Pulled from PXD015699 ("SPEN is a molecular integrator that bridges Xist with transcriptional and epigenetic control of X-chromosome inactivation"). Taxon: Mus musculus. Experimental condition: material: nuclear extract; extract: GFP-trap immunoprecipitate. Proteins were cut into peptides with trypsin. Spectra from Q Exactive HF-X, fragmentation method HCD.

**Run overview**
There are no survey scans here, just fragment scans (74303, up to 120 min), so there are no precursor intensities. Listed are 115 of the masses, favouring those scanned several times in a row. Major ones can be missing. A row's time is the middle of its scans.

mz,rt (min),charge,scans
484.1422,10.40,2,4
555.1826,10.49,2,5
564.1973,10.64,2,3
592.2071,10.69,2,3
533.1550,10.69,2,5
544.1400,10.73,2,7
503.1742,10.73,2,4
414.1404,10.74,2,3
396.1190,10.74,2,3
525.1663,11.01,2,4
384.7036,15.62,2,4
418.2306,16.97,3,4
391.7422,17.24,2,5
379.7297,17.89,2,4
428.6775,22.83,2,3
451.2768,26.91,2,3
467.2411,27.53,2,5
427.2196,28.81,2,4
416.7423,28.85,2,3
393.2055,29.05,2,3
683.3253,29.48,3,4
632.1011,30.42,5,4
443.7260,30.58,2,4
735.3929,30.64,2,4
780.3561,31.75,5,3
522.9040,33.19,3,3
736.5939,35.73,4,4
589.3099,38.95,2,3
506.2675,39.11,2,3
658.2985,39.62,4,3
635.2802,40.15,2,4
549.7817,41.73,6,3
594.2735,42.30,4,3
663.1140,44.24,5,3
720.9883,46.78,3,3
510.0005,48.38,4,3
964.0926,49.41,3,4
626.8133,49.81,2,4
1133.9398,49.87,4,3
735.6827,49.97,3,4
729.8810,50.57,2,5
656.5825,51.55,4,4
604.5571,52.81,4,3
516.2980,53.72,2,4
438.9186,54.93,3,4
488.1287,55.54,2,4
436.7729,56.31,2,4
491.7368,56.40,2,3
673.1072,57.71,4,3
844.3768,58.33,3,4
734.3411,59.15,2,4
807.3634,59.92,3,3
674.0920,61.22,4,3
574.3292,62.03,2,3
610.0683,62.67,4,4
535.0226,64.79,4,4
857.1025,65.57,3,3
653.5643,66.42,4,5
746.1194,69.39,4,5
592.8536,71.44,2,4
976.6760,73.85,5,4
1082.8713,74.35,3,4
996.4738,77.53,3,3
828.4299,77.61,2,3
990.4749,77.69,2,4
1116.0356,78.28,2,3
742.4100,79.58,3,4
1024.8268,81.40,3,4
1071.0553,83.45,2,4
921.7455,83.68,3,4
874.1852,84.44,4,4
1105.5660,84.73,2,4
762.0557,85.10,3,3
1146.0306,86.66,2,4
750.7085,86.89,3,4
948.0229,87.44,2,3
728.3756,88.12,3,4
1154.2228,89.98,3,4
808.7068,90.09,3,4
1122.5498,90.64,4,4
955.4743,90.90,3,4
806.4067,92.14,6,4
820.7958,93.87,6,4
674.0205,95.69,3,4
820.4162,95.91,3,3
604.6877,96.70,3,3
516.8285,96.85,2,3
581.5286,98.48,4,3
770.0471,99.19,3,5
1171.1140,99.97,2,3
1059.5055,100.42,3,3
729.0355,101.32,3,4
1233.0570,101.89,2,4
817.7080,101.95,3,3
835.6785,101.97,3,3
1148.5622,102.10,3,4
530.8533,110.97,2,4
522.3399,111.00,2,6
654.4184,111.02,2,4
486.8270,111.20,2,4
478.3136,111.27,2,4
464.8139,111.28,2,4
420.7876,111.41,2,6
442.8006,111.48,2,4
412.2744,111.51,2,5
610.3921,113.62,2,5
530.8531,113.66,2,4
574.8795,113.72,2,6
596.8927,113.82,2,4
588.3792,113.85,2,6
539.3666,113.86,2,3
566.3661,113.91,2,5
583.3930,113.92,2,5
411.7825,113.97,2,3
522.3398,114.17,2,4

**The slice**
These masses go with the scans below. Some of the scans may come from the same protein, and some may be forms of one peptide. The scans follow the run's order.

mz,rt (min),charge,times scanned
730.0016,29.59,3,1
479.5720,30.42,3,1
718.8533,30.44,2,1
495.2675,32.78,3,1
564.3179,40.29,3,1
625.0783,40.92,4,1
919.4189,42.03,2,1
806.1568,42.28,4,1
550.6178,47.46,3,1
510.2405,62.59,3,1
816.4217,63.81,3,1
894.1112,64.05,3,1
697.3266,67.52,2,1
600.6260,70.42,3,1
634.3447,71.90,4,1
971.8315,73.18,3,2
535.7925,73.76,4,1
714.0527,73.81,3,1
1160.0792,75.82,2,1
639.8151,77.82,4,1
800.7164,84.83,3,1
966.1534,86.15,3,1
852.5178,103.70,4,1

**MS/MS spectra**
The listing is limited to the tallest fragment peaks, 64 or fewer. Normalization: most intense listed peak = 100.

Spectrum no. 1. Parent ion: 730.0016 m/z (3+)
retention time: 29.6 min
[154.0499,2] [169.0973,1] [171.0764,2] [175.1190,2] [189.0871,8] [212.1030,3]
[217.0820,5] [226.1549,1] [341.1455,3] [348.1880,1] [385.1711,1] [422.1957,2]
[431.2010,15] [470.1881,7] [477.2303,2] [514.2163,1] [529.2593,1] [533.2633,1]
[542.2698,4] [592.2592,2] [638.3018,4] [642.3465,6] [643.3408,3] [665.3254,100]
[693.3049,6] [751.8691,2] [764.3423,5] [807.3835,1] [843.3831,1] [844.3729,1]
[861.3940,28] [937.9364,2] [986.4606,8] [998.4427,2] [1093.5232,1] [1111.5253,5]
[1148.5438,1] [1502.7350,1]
Fragment matches: 348.1880 is y3; 477.2303 is y4; 592.2592 is y5; 693.3049 is y6; 764.3423 is y7; 861.3940 is y8; 431.2010 is y8^2; 1148.5438 is y11; 1502.7350 is y14; 751.8691 is y14^2; 937.9364 is y17^2; 986.4606 is y18^2; 217.0820 is b2; 843.3831 is y8-H2O; 844.3729 is y8-NH3; 422.1957 is y8-H2O^2; 807.3835 is y15-H2O^2; 189.0871 is a2; 341.1455 is int EPN; 385.1711 is int PATD; 470.1881 is int EPNE; 514.2163 is int PATDE; 529.2593 is int PKESS; 642.3465 is int PKESSL
Top candidate: SEPNEEPKESSLPATDESNK
Certainty: 99%

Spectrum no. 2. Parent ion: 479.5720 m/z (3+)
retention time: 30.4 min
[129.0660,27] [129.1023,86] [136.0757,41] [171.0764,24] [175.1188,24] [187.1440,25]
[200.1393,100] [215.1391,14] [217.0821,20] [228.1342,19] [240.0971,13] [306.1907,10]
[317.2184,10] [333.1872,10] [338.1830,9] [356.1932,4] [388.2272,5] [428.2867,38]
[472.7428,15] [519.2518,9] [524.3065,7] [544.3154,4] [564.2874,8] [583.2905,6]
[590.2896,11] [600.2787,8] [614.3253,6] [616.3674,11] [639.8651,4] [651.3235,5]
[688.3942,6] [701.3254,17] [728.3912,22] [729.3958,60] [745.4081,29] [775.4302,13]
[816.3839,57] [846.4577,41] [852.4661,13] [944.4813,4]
Fragment matches: 175.1188 is y1; 333.1872 is y3; 519.2518 is y5; 590.2896 is y6; 816.3839 is y8; 944.4813 is y9; 472.7428 is y9^2; 217.0821 is b2; 701.3254 is y7-H2O; 136.0757 is immonium Y
Top candidate: TDYLKPEAGETGR
Certainty: 99%

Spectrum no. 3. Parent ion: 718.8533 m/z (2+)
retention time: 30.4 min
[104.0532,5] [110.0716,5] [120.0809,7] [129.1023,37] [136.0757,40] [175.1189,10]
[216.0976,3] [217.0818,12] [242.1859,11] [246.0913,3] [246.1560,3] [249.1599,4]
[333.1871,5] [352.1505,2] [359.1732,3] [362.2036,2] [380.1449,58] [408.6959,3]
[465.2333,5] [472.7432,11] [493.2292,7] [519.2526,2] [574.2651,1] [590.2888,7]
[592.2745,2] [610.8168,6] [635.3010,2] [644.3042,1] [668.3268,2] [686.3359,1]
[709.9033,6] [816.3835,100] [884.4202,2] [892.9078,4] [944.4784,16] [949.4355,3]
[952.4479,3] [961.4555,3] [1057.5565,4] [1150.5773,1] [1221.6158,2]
The same neutral mass as scan 2, in a different charge state and at about the same time. Shared peaks include scan 2's b2, y1, y3, y5, y6, y8, y9 and y9^2.
Fragment matches: 175.1189 is y1; 333.1871 is y3; 519.2526 is y5; 590.2888 is y6; 816.3835 is y8; 408.6959 is y8^2; 944.4784 is y9; 472.7432 is y9^2; 1057.5565 is y10; 610.8168 is y11^2; 668.3268 is y12^2; 217.0818 is b2; 380.1449 is b3; 493.2292 is b4; 352.1505 is a3; 465.2333 is a4; 242.1859 is int LK; 136.0757 is immonium Y
Top candidate: TDYLKPEAGETGR
Certainty: 99%

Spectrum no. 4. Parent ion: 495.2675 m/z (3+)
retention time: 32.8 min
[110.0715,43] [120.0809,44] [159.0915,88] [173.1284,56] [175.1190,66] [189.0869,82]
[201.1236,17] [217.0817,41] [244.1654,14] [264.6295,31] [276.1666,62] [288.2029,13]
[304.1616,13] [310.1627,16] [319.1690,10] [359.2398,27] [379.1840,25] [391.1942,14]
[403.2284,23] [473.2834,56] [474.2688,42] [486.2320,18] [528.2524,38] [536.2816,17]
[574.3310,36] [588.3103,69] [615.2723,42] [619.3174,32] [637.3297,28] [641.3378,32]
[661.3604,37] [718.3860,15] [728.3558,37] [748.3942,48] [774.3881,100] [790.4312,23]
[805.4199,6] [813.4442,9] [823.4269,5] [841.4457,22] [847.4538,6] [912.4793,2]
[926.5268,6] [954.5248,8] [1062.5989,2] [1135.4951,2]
Fragment matches: 175.1190 is y1; 288.2029 is y2; 359.2398 is y3; 473.2834 is y4; 574.3310 is y5; 661.3604 is y6; 748.3942 is y7; 536.2816 is b5; 637.3297 is b6; 319.1690 is b6^2; 823.4269 is b8; 619.3174 is b6-H2O; 310.1627 is b6-H2O^2; 718.3860 is b7-H2O; 805.4199 is b8-H2O; 110.0715 is immonium H
Top candidate: SPTHLTVSSTNALR
Certainty: 99%
Likely co-fragmented peptide: SEWNAVER/2 at m/z 495.74, with 217.0817 is b2; 304.1616 is y2; 403.2284 is y3; 474.2688 is y4; 588.3103 is y5; 774.3881 is y6

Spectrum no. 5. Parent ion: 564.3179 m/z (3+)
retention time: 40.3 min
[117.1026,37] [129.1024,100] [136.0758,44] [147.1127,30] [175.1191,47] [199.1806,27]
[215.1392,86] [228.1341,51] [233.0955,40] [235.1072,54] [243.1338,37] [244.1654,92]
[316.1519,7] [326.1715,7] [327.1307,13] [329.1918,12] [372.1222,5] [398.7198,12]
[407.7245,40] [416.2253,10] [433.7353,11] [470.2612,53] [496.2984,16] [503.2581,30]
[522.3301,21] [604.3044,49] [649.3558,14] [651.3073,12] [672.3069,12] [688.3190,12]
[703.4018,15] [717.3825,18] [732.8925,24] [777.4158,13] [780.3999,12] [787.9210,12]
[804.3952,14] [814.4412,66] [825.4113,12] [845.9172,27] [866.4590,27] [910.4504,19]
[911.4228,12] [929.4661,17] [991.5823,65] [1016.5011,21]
Fragment matches: 147.1127 is y1; 244.1654 is y2; 470.2612 is y4; 991.5823 is y9; 496.2984 is y9^2; 228.1341 is b2; 129.1024 is y1-H2O; 787.9210 is y14-NH3^2; 522.3301 is int PPTLI
Top candidate: VQESQKPPTLIPEPK
Certainty: 90%
Likely co-fragmented peptide: ISDPLTSSPGR/2 at m/z 565.30, with 175.1191 is y1; 316.1519 is b3; 329.1918 is y3; 416.2253 is y4; 503.2581 is y5; 604.3044 is y6; 814.4412 is y8; 929.4661 is y9; 1016.5011 is y10

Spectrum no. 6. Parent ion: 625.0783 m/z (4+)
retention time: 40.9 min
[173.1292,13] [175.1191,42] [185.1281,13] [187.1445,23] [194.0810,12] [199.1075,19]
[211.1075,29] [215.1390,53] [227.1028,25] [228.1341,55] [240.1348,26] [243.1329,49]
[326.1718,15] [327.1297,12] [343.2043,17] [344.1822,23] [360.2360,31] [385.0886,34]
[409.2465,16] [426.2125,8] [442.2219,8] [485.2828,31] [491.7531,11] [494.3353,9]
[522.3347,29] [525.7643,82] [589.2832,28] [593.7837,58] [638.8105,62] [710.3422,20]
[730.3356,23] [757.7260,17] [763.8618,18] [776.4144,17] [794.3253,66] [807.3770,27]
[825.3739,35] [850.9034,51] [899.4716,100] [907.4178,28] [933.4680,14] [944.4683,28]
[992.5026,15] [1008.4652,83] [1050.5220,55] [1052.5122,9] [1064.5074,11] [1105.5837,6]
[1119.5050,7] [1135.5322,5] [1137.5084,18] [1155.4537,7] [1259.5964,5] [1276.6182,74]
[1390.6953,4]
Relative to scan 5, this peptide measures about 806.35 Da heavier. Recurring here: scan 5's b2. Shifted by that mass, divided by the ion's charge: that scan's y2 to 1050.5220 (y9 here), y4 to 1276.6182 (y11 here), y9^2 to 899.4716 (y16^2 here).
Fragment matches: 710.3422 is y6; 825.3739 is y7; 1050.5220 is y9; 525.7643 is y9^2; 1276.6182 is y11; 638.8105 is y11^2; 426.2125 is y11^3; 899.4716 is y16^2; 228.1341 is b2; 1259.5964 is y11-NH3; 211.1075 is b2-NH3; 409.2465 is int PPTL
Top candidate: VQESQKPPTLIPEPKDSQSNFK
Certainty: 90%

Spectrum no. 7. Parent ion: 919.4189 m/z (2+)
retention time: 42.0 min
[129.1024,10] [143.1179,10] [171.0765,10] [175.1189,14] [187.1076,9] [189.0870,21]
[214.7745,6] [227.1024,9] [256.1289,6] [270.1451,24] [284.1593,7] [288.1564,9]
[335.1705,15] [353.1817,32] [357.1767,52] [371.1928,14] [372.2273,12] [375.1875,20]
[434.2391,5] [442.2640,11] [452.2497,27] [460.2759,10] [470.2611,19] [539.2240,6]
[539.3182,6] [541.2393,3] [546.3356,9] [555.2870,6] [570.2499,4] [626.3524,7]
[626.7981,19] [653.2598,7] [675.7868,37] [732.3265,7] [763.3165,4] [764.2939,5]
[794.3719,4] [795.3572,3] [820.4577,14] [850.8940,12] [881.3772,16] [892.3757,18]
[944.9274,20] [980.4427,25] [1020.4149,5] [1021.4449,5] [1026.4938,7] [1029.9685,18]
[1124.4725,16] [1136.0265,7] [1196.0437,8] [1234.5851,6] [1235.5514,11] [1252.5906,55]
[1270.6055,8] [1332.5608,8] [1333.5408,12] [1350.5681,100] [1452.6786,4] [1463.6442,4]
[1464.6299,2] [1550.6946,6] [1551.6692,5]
Fragment matches: 372.2273 is y3; 539.2240 is y4; 653.2598 is y5; 1124.4725 is y9; 1350.5681 is y11; 675.7868 is y11^2; 1463.6442 is y12; 732.3265 is y12^2; 1550.6946 is y13; 189.0870 is b2; 288.1564 is b3; 375.1875 is b4; 129.1024 is y1-H2O; 555.2870 is y5-H3PO4; 763.3165 is y6-H2O; 764.2939 is y6-NH3; 1020.4149 is y8-NH3; 1026.4938 is y9-H3PO4; 1252.5906 is y11-H3PO4; 1332.5608 is y11-H2O; 1333.5408 is y11-NH3; 626.7981 is y11-H3PO4^2; 171.0765 is b2-H2O; 270.1451 is b3-H2O; 357.1767 is b4-H2O; 470.2611 is b5-H2O; 187.1076 is int SV; 227.1024 is int PE; 570.2499 is int PESQQ
Top candidate: TSVSLPESQQQNS[Phospho]PQK
Certainty: 98%

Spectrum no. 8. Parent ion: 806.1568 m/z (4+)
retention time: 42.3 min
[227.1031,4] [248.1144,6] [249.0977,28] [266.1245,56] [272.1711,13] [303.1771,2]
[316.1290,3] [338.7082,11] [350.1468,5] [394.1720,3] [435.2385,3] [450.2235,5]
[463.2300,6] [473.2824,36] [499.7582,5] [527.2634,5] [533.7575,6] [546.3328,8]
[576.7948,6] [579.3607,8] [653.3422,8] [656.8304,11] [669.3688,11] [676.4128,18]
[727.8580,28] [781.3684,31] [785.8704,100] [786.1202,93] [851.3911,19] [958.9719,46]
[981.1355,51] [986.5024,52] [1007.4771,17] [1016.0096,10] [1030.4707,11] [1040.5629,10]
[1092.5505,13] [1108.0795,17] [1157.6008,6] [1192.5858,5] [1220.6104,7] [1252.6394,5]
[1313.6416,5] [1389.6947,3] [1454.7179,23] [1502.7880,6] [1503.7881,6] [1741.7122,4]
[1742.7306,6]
Fragment matches: 1092.5505 is y10; 1220.6104 is y11; 1454.7179 is y13; 727.8580 is y13^2; 958.9719 is y17^2; 1108.0795 is y20^2; 1157.6008 is y21^2; 266.1245 is b2; 1007.4771 is b9; 1192.5858 is b11; 653.3422 is b12^2; 303.1771 is y5-H2O^2; 248.1144 is b2-H2O; 249.0977 is b2-NH3; 350.1468 is int PDH; 463.2300 is int IPDH
Top candidate: HQPESESLVGKIPDHLPHQSASHSVTTFR
Certainty: 90%

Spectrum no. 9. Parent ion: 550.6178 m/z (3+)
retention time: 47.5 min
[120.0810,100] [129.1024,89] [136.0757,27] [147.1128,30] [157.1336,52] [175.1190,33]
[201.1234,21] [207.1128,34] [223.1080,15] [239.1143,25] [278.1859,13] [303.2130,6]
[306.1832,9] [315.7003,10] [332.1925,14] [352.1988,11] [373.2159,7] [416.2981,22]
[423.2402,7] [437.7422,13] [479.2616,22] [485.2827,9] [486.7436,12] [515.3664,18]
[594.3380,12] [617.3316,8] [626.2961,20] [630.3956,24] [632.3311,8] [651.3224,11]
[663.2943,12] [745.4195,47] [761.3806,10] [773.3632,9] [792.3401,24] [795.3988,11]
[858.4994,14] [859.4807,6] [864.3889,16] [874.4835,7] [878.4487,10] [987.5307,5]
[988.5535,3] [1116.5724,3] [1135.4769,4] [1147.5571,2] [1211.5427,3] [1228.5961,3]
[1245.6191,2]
Fragment matches: 147.1128 is y1; 303.2130 is y2; 416.2981 is y3; 515.3664 is y4; 630.3956 is y5; 315.7003 is y5^2; 745.4195 is y6; 373.2159 is y6^2; 858.4994 is y7; 987.5307 is y8; 1116.5724 is y9; 1245.6191 is y10; 761.3806 is y12^2; 663.2943 is b5; 792.3401 is b6; 1135.4769 is b9; 129.1024 is y1-H2O; 1228.5961 is y10-NH3; 120.0810 is immonium F
Top candidate: KFEEEELDDVLRK
Certainty: 99%
Likely co-fragmented peptide: AITHLNNNFM[Oxidation]FGQK/3 at m/z 550.94, with 332.1925 is y3; 479.2616 is y4; 626.2961 is y5; 773.3632 is y6; 878.4487 is b8

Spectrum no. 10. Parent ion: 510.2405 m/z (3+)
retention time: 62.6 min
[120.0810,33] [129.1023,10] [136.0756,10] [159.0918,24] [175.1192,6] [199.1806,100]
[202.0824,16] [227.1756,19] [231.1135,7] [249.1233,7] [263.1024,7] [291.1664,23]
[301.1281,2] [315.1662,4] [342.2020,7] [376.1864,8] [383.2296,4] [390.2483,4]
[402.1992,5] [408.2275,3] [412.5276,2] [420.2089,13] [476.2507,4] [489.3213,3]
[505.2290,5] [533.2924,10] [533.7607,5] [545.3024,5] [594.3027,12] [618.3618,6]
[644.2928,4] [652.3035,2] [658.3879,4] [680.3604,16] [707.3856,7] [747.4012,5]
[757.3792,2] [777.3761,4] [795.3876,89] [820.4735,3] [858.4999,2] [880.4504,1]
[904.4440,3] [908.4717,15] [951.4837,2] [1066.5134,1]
Fragment matches: 175.1192 is y1; 390.2483 is y3; 489.3213 is y4; 618.3618 is y5; 747.4012 is y6; 951.4837 is y8; 476.2507 is y8^2; 1066.5134 is y9; 533.7607 is y9^2; 249.1233 is a2; 120.0810 is immonium F; 159.0918 is immonium W
Top candidate: EFWDGFEEVSKR
Certainty: 99%

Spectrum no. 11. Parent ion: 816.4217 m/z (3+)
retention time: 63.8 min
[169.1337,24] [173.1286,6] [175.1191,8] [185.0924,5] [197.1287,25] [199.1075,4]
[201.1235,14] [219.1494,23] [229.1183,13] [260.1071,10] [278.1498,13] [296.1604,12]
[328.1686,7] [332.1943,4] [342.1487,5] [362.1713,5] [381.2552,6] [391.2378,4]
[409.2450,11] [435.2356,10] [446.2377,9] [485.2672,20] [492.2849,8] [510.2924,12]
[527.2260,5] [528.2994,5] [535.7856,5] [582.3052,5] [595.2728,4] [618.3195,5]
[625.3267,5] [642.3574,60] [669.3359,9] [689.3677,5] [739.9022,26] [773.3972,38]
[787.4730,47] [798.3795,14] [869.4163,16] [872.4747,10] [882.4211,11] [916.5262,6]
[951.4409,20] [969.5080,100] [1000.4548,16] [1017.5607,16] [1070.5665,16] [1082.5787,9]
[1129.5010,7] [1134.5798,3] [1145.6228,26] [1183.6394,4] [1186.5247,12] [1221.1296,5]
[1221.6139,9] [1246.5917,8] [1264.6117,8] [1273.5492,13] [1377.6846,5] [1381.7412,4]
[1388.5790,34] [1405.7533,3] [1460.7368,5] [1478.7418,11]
Fragment matches: 332.1943 is y4; 446.2377 is y5; 642.3574 is y7; 773.3972 is y8; 872.4747 is y9; 969.5080 is y10; 485.2672 is y10^2; 1070.5665 is y11; 535.7856 is y11^2; 1183.6394 is y12; 1381.7412 is y14; 739.9022 is y15^2; 595.2728 is b5; 882.4211 is b8; 1264.6117 is b12; 1377.6846 is b13; 1478.7418 is b14; 625.3267 is y7-NH3; 951.4409 is b9-H2O; 1246.5917 is b12-H2O; 1460.7368 is b14-H2O; 169.1337 is int PV-CO; 173.1286 is int SL-CO; 185.0924 is int SP; 197.1287 is int PV; 199.1075 is int PT; 201.1235 is int SL; 278.1498 is int PPT-H2O; 296.1604 is int PPT; 328.1686 is int PVM; 409.2450 is int PPTL; 510.2924 is int PPTLT
Top candidate: KESSYSSLSPPTLTPVMPVNAGGK
Certainty: 99%

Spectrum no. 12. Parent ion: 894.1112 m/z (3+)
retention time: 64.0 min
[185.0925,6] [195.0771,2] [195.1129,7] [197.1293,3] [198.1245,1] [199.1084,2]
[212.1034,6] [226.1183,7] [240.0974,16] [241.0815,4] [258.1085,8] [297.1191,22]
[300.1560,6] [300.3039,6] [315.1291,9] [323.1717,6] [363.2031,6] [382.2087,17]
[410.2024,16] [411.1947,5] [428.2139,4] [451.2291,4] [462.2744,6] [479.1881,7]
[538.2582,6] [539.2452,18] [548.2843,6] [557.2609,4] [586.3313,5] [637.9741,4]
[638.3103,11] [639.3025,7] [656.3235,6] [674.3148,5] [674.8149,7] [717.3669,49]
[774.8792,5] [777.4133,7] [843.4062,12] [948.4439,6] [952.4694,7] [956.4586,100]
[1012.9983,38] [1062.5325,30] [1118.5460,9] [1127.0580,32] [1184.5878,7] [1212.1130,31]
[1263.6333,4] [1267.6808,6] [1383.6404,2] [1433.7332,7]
Fragment matches: 952.4694 is y7; 1433.7332 is y11; 717.3669 is y11^2; 774.8792 is y12^2; 843.4062 is y13^2; 956.4586 is y15^2; 1012.9983 is y16^2; 1062.5325 is y17^2; 1127.0580 is y18^2; 1212.1130 is y20^2; 258.1085 is b2; 315.1291 is b3; 428.2139 is b4; 557.2609 is b5; 656.3235 is b6; 1118.5460 is y18-NH3^2; 240.0974 is b2-H2O; 241.0815 is b2-NH3; 297.1191 is b3-H2O; 410.2024 is b4-H2O; 539.2452 is b5-H2O; 638.3103 is b6-H2O; 639.3025 is b6-NH3; 300.1560 is int GLE; 479.1881 is int PEHD
Top candidate: EQGLEVLPEHDPIRDQSWYVNR
Certainty: 90%

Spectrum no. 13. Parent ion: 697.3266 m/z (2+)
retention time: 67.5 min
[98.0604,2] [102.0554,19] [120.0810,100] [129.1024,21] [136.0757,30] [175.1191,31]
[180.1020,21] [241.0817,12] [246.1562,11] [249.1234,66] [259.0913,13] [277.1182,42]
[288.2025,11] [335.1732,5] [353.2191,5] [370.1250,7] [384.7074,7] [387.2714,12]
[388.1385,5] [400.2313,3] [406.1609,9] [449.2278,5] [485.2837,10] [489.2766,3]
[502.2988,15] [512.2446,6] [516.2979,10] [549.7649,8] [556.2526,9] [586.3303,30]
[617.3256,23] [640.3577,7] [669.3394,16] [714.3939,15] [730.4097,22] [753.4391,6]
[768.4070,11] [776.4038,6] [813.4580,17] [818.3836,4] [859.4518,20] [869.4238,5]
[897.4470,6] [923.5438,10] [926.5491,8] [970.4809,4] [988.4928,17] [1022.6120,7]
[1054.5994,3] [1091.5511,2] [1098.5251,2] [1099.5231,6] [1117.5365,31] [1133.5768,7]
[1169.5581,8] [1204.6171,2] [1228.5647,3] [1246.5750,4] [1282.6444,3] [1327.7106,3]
Fragment matches: 175.1191 is y1; 288.2025 is y2; 387.2714 is y3; 502.2988 is y4; 617.3256 is y5; 730.4097 is y6; 859.4518 is y7; 988.4928 is y8; 1117.5365 is y9; 1246.5750 is y10; 277.1182 is b2; 406.1609 is b3; 970.4809 is y8-H2O; 1099.5231 is y9-H2O; 1228.5647 is y10-H2O; 249.1234 is a2; 241.0817 is int EE-H2O; 259.0913 is int EE; 102.0554 is immonium E; 120.0810 is immonium F
Top candidate: FEEEELDDVLR
Certainty: 99%

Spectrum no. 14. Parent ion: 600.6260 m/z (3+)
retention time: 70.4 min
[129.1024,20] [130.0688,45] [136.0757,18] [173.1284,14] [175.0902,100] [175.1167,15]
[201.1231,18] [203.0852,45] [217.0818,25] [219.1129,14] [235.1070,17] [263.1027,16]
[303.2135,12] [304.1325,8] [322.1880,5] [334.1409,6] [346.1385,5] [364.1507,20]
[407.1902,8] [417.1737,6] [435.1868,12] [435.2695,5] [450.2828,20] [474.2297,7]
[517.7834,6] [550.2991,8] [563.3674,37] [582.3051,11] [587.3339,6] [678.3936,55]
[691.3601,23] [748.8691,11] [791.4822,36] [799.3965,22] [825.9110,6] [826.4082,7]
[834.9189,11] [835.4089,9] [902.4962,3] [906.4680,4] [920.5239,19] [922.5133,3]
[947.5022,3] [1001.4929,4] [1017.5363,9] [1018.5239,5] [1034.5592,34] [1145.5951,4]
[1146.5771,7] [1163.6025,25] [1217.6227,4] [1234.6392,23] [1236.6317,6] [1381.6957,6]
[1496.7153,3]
Fragment matches: 303.2135 is y2; 450.2828 is y3; 563.3674 is y4; 678.3936 is y5; 791.4822 is y6; 920.5239 is y7; 1034.5592 is y8; 517.7834 is y8^2; 1163.6025 is y9; 582.3051 is y9^2; 1234.6392 is y10; 1381.6957 is y11; 691.3601 is y11^2; 1496.7153 is y12; 748.8691 is y12^2; 799.3965 is y13^2; 834.9189 is y14^2; 203.0852 is b2; 304.1325 is b3; 129.1024 is y1-H2O; 902.4962 is y7-H2O; 1017.5363 is y8-NH3; 1145.5951 is y9-H2O; 1146.5771 is y9-NH3; 1217.6227 is y10-NH3; 825.9110 is y14-H2O^2; 826.4082 is y14-NH3^2; 175.0902 is a2; 217.0818 is int TD; 219.1129 is int FA; 235.1070 is int DF-CO; 263.1027 is int DF; 334.1409 is int DFA; 346.1385 is int TDF-H2O; 364.1507 is int TDF; 435.1868 is int ATDF
Top candidate: MATDFAENELDLFRK
Certainty: 99%

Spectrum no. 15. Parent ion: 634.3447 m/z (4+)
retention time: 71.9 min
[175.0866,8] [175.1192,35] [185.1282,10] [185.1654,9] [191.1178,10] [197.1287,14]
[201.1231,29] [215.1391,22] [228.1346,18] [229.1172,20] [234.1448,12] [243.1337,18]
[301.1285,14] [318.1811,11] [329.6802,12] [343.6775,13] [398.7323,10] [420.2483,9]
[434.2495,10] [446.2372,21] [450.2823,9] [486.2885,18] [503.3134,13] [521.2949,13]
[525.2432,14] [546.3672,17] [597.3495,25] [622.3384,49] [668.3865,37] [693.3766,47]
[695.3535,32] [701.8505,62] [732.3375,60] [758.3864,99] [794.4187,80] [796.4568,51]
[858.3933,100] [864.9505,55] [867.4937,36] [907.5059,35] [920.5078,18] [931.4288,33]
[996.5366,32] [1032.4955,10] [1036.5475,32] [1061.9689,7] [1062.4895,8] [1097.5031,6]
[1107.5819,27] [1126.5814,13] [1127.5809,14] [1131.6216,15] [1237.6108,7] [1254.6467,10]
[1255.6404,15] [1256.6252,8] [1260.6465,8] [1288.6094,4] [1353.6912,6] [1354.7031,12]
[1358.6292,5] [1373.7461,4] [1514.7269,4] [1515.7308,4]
Fragment matches: 234.1448 is y2; 420.2483 is y4; 521.2949 is y5; 622.3384 is y6; 693.3766 is y7; 920.5078 is y9; 597.3495 is y17^3; 701.8505 is b13^2; 758.3864 is b14^2; 864.9505 is b16^2
Top candidate: KGVTEDDGRPIYALVNLATTSVSK
Certainty: 90%

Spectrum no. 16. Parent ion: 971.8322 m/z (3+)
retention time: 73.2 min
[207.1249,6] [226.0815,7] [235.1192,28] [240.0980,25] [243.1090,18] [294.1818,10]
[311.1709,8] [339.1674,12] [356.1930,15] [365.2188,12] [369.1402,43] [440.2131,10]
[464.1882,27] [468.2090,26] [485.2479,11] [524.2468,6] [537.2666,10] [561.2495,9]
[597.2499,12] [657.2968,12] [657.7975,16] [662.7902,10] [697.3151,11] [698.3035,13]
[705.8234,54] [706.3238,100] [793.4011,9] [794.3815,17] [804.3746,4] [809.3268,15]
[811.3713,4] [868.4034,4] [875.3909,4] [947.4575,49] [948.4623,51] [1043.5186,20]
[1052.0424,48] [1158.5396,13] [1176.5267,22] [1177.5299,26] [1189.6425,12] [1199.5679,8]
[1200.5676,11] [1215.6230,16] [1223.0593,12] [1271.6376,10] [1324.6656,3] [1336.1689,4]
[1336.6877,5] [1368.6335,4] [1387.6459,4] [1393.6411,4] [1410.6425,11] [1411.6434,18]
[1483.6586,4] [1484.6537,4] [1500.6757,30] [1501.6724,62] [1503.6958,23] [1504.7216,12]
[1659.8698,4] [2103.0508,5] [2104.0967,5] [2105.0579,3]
Fragment matches: 485.2479 is y4; 1189.6425 is y10; 2103.0508 is y19; 1052.0424 is y19^2; 1215.6230 is y23^2; 243.1090 is b2; 356.1930 is b3; 1043.5186 is y19-NH3^2; 226.0815 is b2-NH3; 339.1674 is b3-NH3; 524.2468 is b5-NH3; 793.4011 is b8-H2O; 794.3815 is b8-NH3; 1393.6411 is b14-NH3
Top candidate: QNLQGGNVPTMNGVSQVLQNVLHHSNK
Certainty: 90%

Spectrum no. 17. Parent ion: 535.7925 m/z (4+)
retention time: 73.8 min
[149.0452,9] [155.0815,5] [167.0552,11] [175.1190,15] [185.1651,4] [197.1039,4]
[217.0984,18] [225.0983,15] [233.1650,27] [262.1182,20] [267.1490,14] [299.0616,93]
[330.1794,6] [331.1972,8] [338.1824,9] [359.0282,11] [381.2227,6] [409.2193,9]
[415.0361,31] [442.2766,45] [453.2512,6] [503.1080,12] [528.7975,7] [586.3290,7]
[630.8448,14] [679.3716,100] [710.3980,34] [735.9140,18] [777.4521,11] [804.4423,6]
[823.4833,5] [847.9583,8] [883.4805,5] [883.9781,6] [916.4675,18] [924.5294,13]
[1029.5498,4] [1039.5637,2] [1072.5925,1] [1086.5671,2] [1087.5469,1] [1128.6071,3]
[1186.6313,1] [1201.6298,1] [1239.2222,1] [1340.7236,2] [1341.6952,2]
Fragment matches: 175.1190 is y1; 442.2766 is y4; 528.7975 is y9^2; 630.8448 is y11^2; 679.3716 is y12^2; 453.2512 is y12^3; 735.9140 is y13^2; 804.4423 is y14^2; 847.9583 is y15^2; 883.4805 is y16^2; 262.1182 is b2; 1039.5637 is y9-NH3; 1186.6313 is y10-NH3; 338.1824 is int SHL; 409.2193 is int LASH; 883.9781 is y16^2 isotope
Top candidate: FNLASHLPGFFVRPDLGPR
Certainty: 99%

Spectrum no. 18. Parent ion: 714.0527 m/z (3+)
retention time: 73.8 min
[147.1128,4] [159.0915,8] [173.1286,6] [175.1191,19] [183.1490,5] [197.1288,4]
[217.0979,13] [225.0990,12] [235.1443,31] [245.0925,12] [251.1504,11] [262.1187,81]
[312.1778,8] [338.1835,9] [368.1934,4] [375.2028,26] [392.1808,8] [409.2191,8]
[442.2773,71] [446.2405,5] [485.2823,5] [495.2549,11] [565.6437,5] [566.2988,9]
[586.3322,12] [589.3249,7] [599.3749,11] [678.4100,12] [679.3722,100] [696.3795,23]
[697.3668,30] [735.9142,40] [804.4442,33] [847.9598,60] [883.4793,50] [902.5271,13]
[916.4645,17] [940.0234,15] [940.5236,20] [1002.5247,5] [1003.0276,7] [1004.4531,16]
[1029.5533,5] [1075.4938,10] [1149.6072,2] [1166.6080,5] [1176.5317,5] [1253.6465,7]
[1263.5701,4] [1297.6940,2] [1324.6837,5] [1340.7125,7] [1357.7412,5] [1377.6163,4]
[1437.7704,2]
Same neutral mass as scan 17, at another charge and at about the same time. Recurring here: scan 17's b2, y1, y4, y12^2, y13^2, y14^2, y15^2 and y16^2.
Fragment matches: 175.1191 is y1; 442.2773 is y4; 1357.7412 is y12; 679.3722 is y12^2; 735.9142 is y13^2; 804.4442 is y14^2; 847.9598 is y15^2; 883.4793 is y16^2; 589.3249 is y16^3; 940.0234 is y17^2; 262.1187 is b2; 375.2028 is b3; 446.2405 is b4; 1340.7125 is y12-NH3; 245.0925 is b2-NH3; 225.0990 is int SH; 251.1504 is int HL; 338.1835 is int SHL; 409.2191 is int LASH; 940.5236 is y17^2 isotope
Top candidate: FNLASHLPGFFVRPDLGPR
Certainty: 90%
Likely co-fragmented peptide: YVELFLNSTAGASGGAYEHR/3 at m/z 714.68, with 312.1778 is y2; 392.1808 is b3; 1004.4531 is y10; 1075.4938 is y11; 1176.5317 is y12; 1263.5701 is y13; 1377.6163 is y14

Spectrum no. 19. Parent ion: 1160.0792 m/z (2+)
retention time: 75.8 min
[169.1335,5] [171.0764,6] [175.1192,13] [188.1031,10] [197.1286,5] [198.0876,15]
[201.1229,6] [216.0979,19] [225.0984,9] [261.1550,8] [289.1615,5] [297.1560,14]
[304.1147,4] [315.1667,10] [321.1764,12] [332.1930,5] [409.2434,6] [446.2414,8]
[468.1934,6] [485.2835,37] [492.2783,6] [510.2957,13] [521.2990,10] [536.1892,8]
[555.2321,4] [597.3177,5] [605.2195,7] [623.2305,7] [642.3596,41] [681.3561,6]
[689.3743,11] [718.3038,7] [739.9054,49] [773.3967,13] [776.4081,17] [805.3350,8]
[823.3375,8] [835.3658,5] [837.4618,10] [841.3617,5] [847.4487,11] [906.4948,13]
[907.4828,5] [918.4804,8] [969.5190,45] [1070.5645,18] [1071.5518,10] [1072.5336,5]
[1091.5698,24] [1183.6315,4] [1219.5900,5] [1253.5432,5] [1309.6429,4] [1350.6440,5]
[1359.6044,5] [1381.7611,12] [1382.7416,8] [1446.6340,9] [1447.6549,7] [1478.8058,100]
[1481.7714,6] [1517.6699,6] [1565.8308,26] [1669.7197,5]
Compared with scan 11, the neutral mass is about 128.10 Da lighter. The peaks in common include that scan's y4, y5, y7, y8, y10, y11, y14 and y15^2. Moved by the same mass: scan 11's b14 to 1350.6440 (b13 here).
Fragment matches: 261.1550 is y3; 332.1930 is y4; 446.2414 is y5; 642.3596 is y7; 773.3967 is y8; 969.5190 is y10; 1070.5645 is y11; 1381.7611 is y14; 1478.8058 is y15; 739.9054 is y15^2; 1565.8308 is y16; 304.1147 is b3; 841.3617 is b8; 1350.6440 is b13; 315.1667 is y4-NH3; 918.4804 is y19-NH3^2; 623.2305 is b6-H2O; 823.3375 is b8-H2O; 169.1335 is int PV-CO; 197.1286 is int PV; 201.1229 is int SL; 409.2434 is int PPTL; 510.2957 is int PPTLT
Top candidate: ESSYSSLSPPTLTPVMPVNAGGK
Certainty: 99%

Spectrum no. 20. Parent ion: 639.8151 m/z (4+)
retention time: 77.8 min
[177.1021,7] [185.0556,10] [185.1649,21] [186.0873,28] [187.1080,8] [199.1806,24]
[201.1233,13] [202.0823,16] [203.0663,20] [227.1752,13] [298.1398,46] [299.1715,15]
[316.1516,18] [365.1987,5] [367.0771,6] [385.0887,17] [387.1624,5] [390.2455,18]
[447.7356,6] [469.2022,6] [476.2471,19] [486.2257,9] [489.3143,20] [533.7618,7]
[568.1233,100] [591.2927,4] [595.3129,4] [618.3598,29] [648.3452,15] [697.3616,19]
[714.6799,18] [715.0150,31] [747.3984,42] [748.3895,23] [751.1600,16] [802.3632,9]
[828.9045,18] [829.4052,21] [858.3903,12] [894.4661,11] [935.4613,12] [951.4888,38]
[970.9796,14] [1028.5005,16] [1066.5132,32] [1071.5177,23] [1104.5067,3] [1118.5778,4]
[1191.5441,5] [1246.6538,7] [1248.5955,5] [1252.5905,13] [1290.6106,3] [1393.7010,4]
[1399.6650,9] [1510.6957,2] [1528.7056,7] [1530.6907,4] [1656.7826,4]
Against scan 10, the neutral mass is about 1027.53 Da heavier. Shared peaks include scan 10's y3, y4, y5, y6, y8, y8^2, y9 and y9^2.
Fragment matches: 390.2455 is y3; 489.3143 is y4; 618.3598 is y5; 747.3984 is y6; 894.4661 is y7; 447.7356 is y7^2; 951.4888 is y8; 476.2471 is y8^2; 1066.5132 is y9; 533.7618 is y9^2; 1252.5905 is y10; 1399.6650 is y11; 1528.7056 is y12; 828.9045 is y13^2; 935.4613 is y15^2; 970.9796 is y16^2; 1071.5177 is y18^2; 714.6799 is y18^3; 203.0663 is b2; 316.1516 is b3; 365.1987 is y6-H2O^2; 1510.6957 is y12-H2O; 185.0556 is b2-H2O; 298.1398 is b3-H2O; 186.0873 is int NA; 187.1080 is int VS; 201.1233 is int SI; 202.0823 is int SN; 387.1624 is int SNAN; 591.2927 is int KEFW; 715.0150 is y18^3 isotope; 829.4052 is y13^2 isotope
Top candidate: DSIVSNANVKEFWDGFEEVSKR
Certainty: 99%

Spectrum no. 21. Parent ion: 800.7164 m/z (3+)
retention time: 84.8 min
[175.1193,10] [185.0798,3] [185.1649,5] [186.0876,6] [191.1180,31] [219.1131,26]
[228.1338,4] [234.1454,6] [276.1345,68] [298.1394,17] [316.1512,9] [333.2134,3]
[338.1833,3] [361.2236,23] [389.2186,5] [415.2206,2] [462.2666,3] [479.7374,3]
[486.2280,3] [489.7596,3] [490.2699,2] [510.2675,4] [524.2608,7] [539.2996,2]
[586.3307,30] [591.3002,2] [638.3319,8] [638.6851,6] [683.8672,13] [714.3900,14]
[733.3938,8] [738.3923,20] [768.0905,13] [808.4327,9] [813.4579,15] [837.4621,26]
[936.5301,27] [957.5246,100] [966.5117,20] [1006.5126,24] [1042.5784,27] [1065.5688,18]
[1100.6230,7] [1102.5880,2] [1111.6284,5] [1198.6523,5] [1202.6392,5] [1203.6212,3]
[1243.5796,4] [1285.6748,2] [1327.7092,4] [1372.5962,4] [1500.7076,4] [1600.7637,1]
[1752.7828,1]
Against scan 20, this peptide measures about 156.10 Da lighter. The peaks in common include that scan's b3. Shifted by that mass: scan 20's y3 to 234.1454 (y2 here), y4 to 333.2134 (y3 here), y6 to 591.3002 (y5 here), y11 to 1243.5796 (y10 here), y12 to 1372.5962 (y11 here).
Fragment matches: 234.1454 is y2; 333.2134 is y3; 591.3002 is y5; 1243.5796 is y10; 1372.5962 is y11; 1500.7076 is y12; 316.1512 is b3; 415.2206 is b4; 298.1394 is b3-H2O
Top candidate: DSIVSNANVKEFWDGFEEVSK
Certainty: 90%

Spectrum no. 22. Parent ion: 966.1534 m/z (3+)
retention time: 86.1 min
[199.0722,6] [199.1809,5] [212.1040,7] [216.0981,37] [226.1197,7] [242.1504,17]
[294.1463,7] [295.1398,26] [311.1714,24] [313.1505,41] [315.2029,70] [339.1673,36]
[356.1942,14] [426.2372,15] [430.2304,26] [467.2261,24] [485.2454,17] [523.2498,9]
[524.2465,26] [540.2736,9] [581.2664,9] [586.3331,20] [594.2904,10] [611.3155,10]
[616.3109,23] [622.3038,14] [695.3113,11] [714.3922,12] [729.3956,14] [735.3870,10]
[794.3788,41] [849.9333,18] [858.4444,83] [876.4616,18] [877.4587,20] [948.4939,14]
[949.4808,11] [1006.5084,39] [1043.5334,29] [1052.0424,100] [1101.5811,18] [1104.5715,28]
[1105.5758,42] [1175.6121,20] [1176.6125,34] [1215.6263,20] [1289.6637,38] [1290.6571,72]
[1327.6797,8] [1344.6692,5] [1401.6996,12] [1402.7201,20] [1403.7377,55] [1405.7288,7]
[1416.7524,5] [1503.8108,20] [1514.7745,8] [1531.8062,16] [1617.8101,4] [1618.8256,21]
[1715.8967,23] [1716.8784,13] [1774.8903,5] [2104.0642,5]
Compared with scan 16, the neutral mass is about 17.04 Da lighter. The peaks in common include that scan's y4, y19^2 and y23^2.
Fragment matches: 485.2454 is y4; 622.3038 is y5; 735.3870 is y6; 948.4939 is y8; 1416.7524 is y12; 1503.8108 is y13; 1052.0424 is y19^2; 1101.5811 is y20^2; 1215.6263 is y23^2; 339.1673 is b3; 467.2261 is b4; 524.2465 is b5; 581.2664 is b6; 695.3113 is b7; 794.3788 is b8; 1043.5334 is y19-NH3^2; 1327.6797 is y25-NH3^2; 311.1714 is a3; 356.1942 is int NLQ
Top candidate: [Gln->pyro-Glu]-QNLQGGNVPTMNGVSQVLQNVLHHSNK
Certainty: 90%
Likely co-fragmented peptide: TNPSQLNAVEFLWDPAK/2 at m/z 965.49, with 216.0981 is b2; 313.1505 is b3; 315.2029 is y3; 430.2304 is y4; 616.3109 is y5; 729.3956 is y6; 876.4616 is y7; 1104.5715 is y9; 1175.6121 is y10

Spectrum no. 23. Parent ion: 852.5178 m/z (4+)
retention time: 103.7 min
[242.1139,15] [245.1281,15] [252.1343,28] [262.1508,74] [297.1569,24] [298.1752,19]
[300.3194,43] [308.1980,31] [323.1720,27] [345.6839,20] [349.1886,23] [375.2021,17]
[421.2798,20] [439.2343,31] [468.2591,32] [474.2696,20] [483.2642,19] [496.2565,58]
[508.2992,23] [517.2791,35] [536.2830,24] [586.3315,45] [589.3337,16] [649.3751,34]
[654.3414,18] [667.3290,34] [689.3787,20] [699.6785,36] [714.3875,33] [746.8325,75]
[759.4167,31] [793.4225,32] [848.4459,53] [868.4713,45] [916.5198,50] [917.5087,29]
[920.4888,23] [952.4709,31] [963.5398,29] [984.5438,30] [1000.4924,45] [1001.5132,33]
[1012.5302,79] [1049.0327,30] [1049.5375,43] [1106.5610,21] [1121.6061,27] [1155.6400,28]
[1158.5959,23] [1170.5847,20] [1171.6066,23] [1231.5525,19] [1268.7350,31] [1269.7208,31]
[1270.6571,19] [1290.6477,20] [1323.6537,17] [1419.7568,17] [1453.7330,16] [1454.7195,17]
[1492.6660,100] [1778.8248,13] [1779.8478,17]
Fragment matches: none made
Top candidate: not identified

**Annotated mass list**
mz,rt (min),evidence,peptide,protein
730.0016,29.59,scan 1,SEPNEEPKESSLPATDESNK,Jmjd1c
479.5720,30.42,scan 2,TDYLKPEAGETGR,Jmjd1c
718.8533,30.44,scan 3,TDYLKPEAGETGR,Jmjd1c
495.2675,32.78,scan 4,SPTHLTVSSTNALR,Jmjd1c
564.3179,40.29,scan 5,VQESQKPPTLIPEPK,Jmjd1c
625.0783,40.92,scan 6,VQESQKPPTLIPEPKDSQSNFK,Jmjd1c
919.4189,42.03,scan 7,TSVSLPESQQQNS[Phospho]PQK,Jmjd1c
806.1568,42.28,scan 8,HQPESESLVGKIPDHLPHQSASHSVTTFR,Jmjd1c
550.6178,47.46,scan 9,KFEEEELDDVLRK,Jmjd1c
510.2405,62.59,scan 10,EFWDGFEEVSKR,Jmjd1c
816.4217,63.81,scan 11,KESSYSSLSPPTLTPVMPVNAGGK,Jmjd1c
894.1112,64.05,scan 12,EQGLEVLPEHDPIRDQSWYVNR,Jmjd1c
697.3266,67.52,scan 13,FEEEELDDVLR,Jmjd1c
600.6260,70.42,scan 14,MATDFAENELDLFRK,Nsmce1
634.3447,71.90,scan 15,KGVTEDDGRPIYALVNLATTSVSK,Nsmce1
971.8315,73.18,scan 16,QNLQGGNVPTMNGVSQVLQNVLHHSNK,Jmjd1c
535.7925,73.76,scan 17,FNLASHLPGFFVRPDLGPR,Jmjd1c
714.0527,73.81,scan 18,FNLASHLPGFFVRPDLGPR,Jmjd1c
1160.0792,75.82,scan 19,ESSYSSLSPPTLTPVMPVNAGGK,Jmjd1c
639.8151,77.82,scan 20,DSIVSNANVKEFWDGFEEVSKR,Jmjd1c
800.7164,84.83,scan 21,DSIVSNANVKEFWDGFEEVSK,Jmjd1c
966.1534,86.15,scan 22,[Gln->pyro-Glu]-QNLQGGNVPTMNGVSQVLQNVLHHSNK,Jmjd1c
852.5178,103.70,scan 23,unlabelled,-

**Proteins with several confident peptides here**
- Scans 1, 2, 3, 4, 5, 6, 7, 8, 9, 10, 11, 12, 13, 16, 17, 18, 19, 20, 21 and 22: 17 peptides of Probable JmjC domain-containing histone demethylation protein 2C (Jmjd1c, Q69ZK6). These scans cover residues 963-991, 996-1009, 1031-1076, 1151-1163, 1750-1792, 1943-1962, 2037-2058, 2107-2125, 2176-2188 and 2222-2243 of its 2350 residues.
- Scans 14 and 15: 2 peptides of Non-structural maintenance of chromosomes element 1 homolog (Nsmce1, Q9D720). These scans cover residues 73-111 of its 266 residues.